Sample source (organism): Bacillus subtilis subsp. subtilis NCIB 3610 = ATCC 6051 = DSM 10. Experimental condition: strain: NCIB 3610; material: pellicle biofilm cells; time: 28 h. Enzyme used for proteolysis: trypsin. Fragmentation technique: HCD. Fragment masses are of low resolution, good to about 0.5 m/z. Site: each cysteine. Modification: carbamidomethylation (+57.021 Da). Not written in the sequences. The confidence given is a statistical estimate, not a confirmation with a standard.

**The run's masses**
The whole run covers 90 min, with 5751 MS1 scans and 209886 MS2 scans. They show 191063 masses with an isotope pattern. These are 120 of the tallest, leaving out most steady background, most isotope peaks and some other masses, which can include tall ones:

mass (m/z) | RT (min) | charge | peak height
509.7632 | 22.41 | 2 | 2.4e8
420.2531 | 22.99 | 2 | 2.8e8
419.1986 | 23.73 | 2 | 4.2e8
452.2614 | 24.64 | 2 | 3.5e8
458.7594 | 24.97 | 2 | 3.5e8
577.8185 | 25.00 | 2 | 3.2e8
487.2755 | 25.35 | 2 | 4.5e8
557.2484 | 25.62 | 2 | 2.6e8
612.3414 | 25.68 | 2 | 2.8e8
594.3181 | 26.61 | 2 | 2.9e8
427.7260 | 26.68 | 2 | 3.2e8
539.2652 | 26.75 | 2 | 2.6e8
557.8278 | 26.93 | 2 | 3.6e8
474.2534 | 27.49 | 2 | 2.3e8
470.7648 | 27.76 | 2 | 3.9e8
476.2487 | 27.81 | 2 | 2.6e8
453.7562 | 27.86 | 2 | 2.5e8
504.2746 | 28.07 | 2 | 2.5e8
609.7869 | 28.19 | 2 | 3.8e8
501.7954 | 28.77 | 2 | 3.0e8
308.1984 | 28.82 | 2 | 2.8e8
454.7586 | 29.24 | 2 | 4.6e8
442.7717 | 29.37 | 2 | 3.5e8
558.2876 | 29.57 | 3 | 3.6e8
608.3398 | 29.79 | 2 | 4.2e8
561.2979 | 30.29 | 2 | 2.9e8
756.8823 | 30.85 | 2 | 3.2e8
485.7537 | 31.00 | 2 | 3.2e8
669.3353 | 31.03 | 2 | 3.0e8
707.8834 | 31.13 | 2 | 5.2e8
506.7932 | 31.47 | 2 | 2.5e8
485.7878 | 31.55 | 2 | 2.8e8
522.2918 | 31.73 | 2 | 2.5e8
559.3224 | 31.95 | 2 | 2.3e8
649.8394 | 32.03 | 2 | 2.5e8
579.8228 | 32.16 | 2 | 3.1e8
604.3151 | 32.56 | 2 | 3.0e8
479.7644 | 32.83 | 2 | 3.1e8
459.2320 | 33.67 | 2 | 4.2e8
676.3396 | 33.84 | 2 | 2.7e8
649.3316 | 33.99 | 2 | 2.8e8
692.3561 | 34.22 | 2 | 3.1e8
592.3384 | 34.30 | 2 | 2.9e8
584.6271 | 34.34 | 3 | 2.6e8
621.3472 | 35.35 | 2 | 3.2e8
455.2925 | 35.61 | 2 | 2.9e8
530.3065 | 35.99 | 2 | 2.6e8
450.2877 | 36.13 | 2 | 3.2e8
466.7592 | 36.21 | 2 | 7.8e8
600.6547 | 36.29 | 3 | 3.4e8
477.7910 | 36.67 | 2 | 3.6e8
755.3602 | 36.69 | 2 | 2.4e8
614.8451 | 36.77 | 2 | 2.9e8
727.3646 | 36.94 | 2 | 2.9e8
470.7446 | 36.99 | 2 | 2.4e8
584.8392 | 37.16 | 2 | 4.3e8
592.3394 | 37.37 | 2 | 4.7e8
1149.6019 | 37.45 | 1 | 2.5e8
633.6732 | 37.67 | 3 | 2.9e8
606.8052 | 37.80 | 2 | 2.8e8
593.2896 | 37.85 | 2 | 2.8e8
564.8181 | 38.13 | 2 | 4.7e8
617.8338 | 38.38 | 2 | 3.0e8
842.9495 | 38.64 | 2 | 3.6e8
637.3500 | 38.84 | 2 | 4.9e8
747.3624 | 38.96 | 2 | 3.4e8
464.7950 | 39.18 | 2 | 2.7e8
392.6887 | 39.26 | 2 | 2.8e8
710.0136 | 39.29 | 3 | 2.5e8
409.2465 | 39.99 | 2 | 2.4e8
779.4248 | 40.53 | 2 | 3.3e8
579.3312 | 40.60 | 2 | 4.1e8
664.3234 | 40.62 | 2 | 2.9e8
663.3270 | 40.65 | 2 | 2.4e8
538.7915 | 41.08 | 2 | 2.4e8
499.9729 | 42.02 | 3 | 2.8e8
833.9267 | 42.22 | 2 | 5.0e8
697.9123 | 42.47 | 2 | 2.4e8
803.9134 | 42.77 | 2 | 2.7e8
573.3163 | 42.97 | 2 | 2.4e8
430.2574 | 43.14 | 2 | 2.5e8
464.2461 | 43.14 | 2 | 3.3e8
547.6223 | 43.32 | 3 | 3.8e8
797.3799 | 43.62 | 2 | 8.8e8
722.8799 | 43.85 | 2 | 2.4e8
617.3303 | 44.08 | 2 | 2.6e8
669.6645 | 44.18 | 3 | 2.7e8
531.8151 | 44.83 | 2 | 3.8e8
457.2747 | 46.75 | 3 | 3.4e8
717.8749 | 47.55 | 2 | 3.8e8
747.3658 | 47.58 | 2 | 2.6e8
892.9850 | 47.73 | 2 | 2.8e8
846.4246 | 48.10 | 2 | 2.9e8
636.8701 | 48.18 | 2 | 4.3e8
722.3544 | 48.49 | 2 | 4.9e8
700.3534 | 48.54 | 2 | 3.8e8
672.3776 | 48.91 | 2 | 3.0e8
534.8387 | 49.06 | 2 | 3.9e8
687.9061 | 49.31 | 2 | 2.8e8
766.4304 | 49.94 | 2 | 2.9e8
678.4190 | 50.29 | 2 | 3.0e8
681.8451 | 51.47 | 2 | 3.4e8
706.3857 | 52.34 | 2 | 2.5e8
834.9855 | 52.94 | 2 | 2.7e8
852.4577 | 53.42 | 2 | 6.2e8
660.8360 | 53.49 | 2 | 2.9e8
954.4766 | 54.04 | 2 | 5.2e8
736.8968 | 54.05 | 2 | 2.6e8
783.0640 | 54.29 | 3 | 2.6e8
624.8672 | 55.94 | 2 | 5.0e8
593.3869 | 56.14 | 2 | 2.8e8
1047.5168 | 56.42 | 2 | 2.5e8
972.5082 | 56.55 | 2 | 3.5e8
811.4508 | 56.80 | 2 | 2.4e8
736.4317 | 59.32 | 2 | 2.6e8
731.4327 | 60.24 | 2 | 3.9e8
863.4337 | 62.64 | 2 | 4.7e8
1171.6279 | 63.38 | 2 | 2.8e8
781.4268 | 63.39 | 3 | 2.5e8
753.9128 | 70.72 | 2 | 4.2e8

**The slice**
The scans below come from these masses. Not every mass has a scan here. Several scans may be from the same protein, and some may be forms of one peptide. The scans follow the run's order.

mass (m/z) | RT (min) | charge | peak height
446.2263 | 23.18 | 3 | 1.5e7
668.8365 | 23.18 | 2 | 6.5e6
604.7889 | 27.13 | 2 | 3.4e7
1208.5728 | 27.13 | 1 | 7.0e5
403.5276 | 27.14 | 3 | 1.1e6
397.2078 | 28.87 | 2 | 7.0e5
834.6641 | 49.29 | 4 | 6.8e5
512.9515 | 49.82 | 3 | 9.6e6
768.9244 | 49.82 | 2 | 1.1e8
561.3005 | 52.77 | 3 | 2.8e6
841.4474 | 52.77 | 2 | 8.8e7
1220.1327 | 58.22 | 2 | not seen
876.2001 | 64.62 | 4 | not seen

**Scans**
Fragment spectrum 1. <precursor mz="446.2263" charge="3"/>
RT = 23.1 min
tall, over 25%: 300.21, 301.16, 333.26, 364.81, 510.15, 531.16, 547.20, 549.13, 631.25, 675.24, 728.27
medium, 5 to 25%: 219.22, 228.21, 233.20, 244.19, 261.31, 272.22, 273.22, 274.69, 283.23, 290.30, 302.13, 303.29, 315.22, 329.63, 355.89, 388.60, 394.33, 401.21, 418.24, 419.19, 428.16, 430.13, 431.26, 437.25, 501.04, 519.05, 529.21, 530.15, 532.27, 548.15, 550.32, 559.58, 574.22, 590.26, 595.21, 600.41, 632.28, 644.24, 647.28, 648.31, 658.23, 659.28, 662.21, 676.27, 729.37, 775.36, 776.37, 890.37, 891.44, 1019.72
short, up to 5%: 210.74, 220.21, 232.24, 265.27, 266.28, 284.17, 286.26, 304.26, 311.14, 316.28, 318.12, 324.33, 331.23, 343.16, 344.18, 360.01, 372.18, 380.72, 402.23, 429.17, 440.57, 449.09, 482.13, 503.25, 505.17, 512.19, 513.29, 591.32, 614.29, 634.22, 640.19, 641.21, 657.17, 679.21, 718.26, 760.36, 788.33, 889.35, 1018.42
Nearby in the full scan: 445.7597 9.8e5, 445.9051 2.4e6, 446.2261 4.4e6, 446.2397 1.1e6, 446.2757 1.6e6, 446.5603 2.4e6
Interpretation: HYFTLQEDRK [0.99]
Source protein: Acireductone dioxygenase (mtnD, O31669)
Peak assignments: b2 (301.16) | y2 (303.29) | y3 (418.24) | b3-H2O (430.13) | b3-H2O M+1 (431.26) | y8 2+ (519.05) | y4-NH3 (530.15) | b4-H2O (531.16) | b4-H2O M+1 (532.27) | y4 (547.20) | y4 M+1 (548.15) | b4 (549.13) | b4 M+1 (550.32) | y5-NH3 (658.23) | y5-NH3 M+1 (659.28) | b5 (662.21) | y5 (675.24) | y5 M+1 (676.27) | y6 (788.33) | y7 (889.35)

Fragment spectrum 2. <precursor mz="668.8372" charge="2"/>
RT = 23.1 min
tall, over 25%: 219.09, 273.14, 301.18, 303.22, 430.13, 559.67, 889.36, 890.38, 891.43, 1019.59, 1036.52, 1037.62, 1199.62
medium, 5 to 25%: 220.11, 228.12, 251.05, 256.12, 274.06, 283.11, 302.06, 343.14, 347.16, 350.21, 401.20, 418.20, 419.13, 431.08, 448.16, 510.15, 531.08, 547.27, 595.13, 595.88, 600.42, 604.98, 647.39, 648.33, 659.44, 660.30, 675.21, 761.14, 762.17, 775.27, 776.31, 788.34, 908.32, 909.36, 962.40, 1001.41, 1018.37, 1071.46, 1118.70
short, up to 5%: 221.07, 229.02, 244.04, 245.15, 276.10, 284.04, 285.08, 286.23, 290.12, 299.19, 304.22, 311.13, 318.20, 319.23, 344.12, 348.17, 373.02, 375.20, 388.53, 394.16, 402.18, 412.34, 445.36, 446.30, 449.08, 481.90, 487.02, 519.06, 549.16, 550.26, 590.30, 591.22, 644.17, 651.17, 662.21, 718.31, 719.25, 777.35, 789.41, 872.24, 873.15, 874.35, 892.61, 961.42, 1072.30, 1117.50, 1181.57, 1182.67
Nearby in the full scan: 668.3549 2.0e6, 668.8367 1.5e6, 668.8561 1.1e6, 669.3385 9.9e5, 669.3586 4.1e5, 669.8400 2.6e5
Same neutral mass as scan 1, in a different charge state and at about the same time. The peaks in common include that scan's b2, b4, y2, y3, y4, y5, y6 and y7.
Interpretation: HYFTLQEDRK [0.99]
Source protein: Acireductone dioxygenase (mtnD, O31669)
Peak assignments: a2 (273.14) | b2-H2O (283.11) | y2-NH3 (286.23) | b2 (301.18) | y2 (303.22) | y3-NH3 (401.20) | y3 (418.20) | y3 M+1 (419.13) | b3-H2O (430.13) | b3-H2O M+1 (431.08) | b3 (448.16) | y4 (547.27) | b4 (549.16) | b9 2+ (595.88) | y9 2+ (600.42) | y5 (675.21) | y6 (788.34) | y6 M+1 (789.41) | y7 (889.36) | y8 (1036.52) | y8 M+1 (1037.62) | y9-H2O (1181.57) | y9 (1199.62)

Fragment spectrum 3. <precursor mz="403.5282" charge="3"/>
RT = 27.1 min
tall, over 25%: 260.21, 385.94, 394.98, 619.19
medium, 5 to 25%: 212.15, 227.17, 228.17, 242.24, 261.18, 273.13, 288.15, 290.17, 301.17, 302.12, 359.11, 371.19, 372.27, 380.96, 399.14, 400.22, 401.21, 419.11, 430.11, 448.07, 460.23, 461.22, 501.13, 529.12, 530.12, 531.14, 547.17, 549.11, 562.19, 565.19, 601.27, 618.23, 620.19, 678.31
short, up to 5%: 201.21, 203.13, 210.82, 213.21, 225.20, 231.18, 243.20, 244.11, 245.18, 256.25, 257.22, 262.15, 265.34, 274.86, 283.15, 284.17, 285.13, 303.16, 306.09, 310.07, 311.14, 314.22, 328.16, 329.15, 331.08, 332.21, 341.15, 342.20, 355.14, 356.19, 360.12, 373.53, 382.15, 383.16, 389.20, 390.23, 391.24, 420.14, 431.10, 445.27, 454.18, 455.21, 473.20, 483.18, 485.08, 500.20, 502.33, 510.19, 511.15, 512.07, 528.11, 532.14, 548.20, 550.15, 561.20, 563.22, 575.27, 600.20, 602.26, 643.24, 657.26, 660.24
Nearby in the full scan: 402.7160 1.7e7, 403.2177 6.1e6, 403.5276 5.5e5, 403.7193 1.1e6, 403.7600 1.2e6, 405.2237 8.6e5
Relative to scan 1, the neutral mass is about 128.09 Da lighter. Shared peaks include scan 1's b2. Moved by the same mass: scan 1's y3 to 290.17 (y2 here), y4 to 419.11 (y3 here), y5 to 547.17 (y4 here).
Interpretation: HYFTLQEDR [0.99]
Source protein: Acireductone dioxygenase (mtnD, O31669)
Peak assignments: a2 or y2-NH3 (273.13) | y2 (290.17) | b2 (301.17) | y3 (419.11) | b3-H2O (430.11) | b3-H2O M+1 (431.10) | y4 (547.17) | y4 M+1 (548.20)

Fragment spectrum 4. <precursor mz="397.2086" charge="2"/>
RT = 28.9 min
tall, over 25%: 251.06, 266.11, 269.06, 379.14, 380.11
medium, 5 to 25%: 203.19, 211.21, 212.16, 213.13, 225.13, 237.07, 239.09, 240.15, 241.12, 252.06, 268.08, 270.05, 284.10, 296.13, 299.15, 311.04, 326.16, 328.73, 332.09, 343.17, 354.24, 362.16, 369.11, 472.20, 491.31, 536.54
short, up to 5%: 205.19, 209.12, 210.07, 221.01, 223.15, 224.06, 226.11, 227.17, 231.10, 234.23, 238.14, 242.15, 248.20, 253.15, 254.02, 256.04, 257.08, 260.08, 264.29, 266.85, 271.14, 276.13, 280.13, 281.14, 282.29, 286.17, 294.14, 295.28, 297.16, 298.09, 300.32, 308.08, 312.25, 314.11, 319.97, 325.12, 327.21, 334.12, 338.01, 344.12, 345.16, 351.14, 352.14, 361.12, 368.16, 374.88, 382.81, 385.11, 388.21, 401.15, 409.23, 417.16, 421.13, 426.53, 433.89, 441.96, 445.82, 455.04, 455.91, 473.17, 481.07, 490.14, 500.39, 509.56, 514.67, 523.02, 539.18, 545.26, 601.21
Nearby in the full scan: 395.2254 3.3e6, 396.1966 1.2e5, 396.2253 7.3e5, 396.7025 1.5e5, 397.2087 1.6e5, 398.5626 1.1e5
Interpretation: no peptide assigned

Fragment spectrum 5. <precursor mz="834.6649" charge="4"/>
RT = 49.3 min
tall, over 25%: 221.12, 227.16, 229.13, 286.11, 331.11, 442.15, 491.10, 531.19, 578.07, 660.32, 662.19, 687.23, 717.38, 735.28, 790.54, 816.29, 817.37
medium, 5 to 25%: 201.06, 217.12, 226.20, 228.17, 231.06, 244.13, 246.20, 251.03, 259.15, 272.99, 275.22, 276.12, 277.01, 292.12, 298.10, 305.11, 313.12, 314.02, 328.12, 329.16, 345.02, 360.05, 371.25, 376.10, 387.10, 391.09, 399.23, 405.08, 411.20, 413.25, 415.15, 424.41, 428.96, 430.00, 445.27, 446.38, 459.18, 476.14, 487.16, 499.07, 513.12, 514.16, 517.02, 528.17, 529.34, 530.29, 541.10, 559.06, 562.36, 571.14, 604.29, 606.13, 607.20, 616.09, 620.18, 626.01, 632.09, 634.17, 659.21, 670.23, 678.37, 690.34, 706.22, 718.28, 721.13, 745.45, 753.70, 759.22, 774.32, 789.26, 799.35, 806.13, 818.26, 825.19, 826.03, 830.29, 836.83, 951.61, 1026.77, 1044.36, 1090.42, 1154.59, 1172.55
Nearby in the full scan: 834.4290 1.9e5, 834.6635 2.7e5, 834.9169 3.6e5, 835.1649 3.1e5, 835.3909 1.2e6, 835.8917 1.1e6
Interpretation: no peptide assigned

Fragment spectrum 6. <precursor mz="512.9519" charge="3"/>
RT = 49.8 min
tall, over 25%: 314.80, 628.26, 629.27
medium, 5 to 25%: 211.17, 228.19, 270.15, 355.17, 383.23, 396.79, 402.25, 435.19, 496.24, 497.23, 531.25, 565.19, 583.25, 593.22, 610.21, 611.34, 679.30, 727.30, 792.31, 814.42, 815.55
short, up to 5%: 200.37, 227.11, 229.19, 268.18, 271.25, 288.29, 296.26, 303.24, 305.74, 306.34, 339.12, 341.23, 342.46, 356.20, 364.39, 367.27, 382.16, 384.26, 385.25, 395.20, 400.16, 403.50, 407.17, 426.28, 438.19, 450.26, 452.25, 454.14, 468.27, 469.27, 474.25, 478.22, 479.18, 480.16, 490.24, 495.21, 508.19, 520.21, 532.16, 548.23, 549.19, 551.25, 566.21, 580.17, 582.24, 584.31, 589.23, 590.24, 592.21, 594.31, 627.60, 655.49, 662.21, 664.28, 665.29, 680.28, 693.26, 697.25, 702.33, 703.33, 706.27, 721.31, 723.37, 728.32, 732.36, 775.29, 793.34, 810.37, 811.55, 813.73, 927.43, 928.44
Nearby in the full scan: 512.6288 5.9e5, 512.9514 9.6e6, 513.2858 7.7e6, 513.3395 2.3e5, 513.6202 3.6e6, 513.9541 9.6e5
Interpretation: LNPGDLISVPENIR [0.99]
Source protein: Acireductone dioxygenase (mtnD, O31669)
Peak assignments: b2 (228.19) | y2-H2O (270.15) | y5 2+ (314.80) | y3 (402.25) | b5-NH3 (480.16) | y4 (531.25) | y4 M+1 (532.16) | b6-NH3 (593.22) | b6-NH3 M+1 (594.31) | b6 (610.21) | y5 (628.26) | y5 M+1 (629.27) | y12 2+ (655.49) | b7 (723.37) | y6 (727.30) | y6 M+1 (728.32) | b8 (810.37) | b8 M+1 (811.55) | y7 (814.42) | y7 M+1 (815.55) | y8 (927.43) | y8 M+1 (928.44)

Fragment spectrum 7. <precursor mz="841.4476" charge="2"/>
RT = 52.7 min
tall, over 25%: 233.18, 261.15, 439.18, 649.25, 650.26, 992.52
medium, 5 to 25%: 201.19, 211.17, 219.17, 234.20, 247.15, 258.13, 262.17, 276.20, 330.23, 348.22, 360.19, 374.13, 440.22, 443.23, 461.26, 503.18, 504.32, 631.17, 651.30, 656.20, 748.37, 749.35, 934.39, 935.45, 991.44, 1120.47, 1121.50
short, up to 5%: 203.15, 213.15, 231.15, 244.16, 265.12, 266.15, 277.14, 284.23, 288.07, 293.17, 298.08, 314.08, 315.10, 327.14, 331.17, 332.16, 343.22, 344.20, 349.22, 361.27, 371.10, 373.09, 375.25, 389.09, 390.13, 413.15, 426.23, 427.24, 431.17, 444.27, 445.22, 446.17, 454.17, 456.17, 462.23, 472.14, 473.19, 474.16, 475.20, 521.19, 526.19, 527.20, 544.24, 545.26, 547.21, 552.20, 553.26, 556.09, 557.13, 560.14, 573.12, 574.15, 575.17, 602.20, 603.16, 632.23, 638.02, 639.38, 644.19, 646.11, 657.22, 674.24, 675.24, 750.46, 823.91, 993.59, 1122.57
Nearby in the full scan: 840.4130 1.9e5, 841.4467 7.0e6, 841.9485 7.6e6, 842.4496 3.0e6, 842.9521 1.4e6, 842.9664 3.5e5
Interpretation: IFVTTEGWVPIYEK [0.99]
Source protein: Acireductone dioxygenase (mtnD, O31669)
Peak assignments: a2 (233.18) | y2-H2O (258.13) | b2 (261.15) | y2 (276.20) | b3 (360.19) | y3 (439.18) | b4-H2O (443.23) | b4 (461.26) | b5-H2O (544.24) | y5 (649.25) | y6 or b7 (748.37) | y8 (991.44) | y9 (1120.47)

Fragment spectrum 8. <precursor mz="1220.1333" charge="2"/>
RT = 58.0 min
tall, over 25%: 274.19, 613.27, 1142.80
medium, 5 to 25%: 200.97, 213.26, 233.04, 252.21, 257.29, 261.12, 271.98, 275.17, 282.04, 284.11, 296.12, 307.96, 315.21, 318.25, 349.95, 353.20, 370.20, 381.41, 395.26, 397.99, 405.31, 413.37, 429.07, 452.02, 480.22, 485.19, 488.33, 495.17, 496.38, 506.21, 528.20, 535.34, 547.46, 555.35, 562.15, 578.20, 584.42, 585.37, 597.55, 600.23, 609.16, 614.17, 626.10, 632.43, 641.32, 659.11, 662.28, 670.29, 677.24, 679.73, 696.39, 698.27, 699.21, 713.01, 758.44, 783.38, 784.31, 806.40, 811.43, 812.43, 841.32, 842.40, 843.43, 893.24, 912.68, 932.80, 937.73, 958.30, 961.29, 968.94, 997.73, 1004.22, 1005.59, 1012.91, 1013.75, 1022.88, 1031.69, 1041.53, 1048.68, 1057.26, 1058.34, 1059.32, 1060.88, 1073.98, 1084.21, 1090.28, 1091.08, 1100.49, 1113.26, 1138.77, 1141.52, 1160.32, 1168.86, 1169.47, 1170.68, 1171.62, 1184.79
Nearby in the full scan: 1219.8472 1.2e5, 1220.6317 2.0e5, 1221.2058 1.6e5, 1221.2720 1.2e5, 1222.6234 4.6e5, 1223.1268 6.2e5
Interpretation: FIVSGHGIFVIQGQDGTFFDVR [0.99]
Source protein: Acireductone dioxygenase (mtnD, O31669)
Peak assignments: a2 (233.04) | b2 (261.12) | y2 (274.19) | a6 (613.27) | b6 (641.32) | a7 (670.29) | b7 (698.27) | a8 (783.38) | b8 (811.43) | y7 (841.32) | y20 2+ (1090.28) | y10 (1141.52) | b11 (1170.68)

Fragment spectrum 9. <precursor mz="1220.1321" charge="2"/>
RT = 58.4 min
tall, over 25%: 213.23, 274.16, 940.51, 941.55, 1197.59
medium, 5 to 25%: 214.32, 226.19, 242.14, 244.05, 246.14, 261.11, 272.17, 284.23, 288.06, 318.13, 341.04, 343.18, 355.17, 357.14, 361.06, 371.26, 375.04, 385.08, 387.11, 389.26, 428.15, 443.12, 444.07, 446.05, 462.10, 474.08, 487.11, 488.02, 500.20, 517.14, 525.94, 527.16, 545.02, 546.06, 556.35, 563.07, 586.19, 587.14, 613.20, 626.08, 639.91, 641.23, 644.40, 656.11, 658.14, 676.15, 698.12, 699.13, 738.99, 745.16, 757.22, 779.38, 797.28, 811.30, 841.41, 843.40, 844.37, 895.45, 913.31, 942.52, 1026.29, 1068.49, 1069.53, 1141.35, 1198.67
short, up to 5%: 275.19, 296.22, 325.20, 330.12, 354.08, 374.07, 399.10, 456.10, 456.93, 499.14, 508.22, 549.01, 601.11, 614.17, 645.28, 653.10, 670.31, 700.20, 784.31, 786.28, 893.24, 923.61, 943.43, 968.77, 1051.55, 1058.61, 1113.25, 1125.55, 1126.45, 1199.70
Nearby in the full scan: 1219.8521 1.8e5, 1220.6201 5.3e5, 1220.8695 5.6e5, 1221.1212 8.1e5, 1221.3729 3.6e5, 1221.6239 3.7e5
Same precursor as scan 8 and at about the same time. The peaks in common include that scan's b2, b6, b7, b8, y2, y7 and y10.
Interpretation: FIVSGHGIFVIQGQDGTFFDVR [0.95]
Source protein: Acireductone dioxygenase (mtnD, O31669)
Peak assignments: b2 (261.11) | y2 (274.16) | y3-H2O (371.26) | y3 (389.26) | a6 (613.20) | b6 (641.23) | a7 (670.31) | b7 (698.12) | y6 (784.31) | b8 (811.30) | y7 (841.41) | b9-H2O (940.51) | b9-H2O M+1 (941.55) | y10 (1141.35)

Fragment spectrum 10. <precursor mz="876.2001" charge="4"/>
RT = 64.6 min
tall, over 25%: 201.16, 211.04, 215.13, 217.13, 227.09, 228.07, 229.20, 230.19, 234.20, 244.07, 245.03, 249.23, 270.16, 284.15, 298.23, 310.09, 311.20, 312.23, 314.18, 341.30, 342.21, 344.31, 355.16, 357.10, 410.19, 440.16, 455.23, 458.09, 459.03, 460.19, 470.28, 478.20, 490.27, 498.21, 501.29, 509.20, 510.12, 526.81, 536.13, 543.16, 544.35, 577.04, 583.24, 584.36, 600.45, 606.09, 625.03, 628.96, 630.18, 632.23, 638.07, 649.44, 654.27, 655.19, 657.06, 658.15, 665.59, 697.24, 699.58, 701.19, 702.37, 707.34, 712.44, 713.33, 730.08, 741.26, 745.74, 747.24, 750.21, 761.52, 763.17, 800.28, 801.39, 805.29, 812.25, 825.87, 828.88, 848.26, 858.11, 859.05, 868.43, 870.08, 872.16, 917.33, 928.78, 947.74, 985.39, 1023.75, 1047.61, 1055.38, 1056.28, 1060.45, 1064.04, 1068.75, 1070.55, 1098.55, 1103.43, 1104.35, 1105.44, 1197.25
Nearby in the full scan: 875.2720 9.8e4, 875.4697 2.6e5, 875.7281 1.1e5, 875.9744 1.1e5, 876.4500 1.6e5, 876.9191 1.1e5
Interpretation: not identified

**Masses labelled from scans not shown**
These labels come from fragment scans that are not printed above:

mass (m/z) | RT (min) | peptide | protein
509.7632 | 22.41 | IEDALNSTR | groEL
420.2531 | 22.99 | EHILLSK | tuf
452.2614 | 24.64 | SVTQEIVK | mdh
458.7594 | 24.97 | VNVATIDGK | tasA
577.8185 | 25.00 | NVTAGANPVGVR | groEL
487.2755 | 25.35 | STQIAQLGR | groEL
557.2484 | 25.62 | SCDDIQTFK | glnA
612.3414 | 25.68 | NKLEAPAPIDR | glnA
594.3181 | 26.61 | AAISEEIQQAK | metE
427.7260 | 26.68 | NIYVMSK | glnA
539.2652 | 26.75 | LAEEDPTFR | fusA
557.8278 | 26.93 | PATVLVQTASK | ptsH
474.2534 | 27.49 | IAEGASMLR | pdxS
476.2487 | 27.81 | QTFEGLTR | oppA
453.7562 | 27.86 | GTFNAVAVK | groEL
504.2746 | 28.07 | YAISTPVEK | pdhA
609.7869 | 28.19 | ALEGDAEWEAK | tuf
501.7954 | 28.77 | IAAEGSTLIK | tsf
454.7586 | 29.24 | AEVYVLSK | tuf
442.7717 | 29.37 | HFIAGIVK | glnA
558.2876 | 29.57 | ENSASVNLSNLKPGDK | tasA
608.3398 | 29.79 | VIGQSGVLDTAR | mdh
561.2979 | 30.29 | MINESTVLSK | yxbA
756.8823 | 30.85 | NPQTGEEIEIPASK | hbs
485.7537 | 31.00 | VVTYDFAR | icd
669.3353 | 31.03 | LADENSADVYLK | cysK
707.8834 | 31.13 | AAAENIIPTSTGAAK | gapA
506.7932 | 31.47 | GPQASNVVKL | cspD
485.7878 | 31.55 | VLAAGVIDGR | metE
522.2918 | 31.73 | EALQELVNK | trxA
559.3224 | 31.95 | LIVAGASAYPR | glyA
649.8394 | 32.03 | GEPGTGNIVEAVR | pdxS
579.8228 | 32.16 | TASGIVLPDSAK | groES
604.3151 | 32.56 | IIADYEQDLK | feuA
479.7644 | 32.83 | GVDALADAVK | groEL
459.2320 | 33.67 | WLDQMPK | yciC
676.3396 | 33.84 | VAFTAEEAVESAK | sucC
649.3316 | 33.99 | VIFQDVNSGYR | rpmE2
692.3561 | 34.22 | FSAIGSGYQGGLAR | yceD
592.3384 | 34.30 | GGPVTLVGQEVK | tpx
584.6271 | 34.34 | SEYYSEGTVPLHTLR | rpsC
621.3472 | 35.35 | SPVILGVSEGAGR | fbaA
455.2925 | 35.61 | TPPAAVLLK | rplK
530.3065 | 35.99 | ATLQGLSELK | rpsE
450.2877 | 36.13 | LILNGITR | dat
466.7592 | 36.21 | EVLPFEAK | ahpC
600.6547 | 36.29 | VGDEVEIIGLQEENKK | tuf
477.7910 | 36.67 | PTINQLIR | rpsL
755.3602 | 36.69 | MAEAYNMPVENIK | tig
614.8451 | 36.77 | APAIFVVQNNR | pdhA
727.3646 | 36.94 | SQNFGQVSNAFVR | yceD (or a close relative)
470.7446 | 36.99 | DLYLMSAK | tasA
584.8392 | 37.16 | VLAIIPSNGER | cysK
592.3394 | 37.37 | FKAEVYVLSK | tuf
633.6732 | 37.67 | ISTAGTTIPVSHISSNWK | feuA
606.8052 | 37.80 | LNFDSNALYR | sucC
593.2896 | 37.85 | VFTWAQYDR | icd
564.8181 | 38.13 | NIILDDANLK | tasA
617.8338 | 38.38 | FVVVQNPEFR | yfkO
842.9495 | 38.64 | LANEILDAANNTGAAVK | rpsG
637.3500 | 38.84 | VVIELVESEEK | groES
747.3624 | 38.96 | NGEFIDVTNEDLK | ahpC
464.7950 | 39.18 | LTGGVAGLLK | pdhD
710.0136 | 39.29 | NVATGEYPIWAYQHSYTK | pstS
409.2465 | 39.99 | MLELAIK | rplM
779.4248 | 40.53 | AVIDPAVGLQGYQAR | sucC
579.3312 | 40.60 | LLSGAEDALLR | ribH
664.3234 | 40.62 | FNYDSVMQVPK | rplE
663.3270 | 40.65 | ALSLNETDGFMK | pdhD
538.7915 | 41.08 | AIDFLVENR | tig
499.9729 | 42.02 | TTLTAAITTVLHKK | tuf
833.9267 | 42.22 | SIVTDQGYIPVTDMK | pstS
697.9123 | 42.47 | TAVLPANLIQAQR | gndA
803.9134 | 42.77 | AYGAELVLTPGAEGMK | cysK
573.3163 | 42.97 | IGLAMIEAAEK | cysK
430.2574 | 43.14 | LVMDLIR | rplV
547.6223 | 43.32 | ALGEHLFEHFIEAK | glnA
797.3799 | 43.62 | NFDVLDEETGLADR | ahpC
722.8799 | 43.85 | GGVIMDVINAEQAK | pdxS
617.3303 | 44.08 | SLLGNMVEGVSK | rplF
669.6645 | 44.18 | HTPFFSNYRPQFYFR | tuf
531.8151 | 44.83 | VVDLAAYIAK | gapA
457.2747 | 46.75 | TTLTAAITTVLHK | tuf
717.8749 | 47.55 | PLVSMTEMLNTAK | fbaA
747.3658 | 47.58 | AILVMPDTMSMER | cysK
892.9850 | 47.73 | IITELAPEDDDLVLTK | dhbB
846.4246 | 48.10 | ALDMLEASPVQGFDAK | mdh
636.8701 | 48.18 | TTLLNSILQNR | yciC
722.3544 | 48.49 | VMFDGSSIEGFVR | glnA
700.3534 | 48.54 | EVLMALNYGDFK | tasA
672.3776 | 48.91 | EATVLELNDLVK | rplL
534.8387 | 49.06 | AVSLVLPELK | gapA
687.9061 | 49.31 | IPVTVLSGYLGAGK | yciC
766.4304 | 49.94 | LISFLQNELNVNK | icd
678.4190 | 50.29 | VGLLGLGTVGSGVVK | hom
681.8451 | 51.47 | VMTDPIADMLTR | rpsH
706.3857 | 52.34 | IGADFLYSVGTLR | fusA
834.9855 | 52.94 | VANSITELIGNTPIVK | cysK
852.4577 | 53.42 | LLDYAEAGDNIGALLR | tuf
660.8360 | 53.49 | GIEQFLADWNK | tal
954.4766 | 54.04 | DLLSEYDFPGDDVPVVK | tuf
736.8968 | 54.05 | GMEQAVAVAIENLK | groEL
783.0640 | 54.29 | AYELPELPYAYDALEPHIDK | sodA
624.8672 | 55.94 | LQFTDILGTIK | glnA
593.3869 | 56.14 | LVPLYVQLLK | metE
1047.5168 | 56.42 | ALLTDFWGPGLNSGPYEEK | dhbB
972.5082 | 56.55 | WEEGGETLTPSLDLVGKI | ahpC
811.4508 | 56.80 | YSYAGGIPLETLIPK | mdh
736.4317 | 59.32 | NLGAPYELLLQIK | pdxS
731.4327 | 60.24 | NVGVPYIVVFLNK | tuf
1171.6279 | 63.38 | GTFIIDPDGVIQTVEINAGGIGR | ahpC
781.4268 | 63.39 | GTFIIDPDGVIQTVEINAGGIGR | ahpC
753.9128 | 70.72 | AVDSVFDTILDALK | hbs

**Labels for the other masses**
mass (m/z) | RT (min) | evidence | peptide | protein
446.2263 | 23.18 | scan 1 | HYFTLQEDRK | mtnD
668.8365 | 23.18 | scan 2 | HYFTLQEDRK | mtnD
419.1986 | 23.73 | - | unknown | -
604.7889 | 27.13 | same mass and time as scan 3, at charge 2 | HYFTLQEDR | mtnD
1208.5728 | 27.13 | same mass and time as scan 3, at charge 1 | HYFTLQEDR | mtnD
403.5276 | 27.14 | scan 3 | HYFTLQEDR | mtnD
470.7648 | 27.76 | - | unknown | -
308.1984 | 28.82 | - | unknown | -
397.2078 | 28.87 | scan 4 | unknown | -
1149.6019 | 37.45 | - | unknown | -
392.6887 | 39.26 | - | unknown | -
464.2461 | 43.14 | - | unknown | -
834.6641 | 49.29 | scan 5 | unknown | -
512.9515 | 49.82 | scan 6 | LNPGDLISVPENIR | mtnD
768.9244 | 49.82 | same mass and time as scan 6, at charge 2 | LNPGDLISVPENIR | mtnD
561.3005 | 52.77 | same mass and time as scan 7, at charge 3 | IFVTTEGWVPIYEK | mtnD
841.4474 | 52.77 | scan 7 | IFVTTEGWVPIYEK | mtnD
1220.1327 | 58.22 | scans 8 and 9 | FIVSGHGIFVIQGQDGTFFDVR | mtnD
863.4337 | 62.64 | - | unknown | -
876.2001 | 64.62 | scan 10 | unknown | -

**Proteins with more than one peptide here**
- Scans 1, 2, 3, 6, 7, 8 and 9: 5 peptides of Acireductone dioxygenase (mtnD, O31669). These scans cover residues 109-154 and 160-173 of its 178 residues.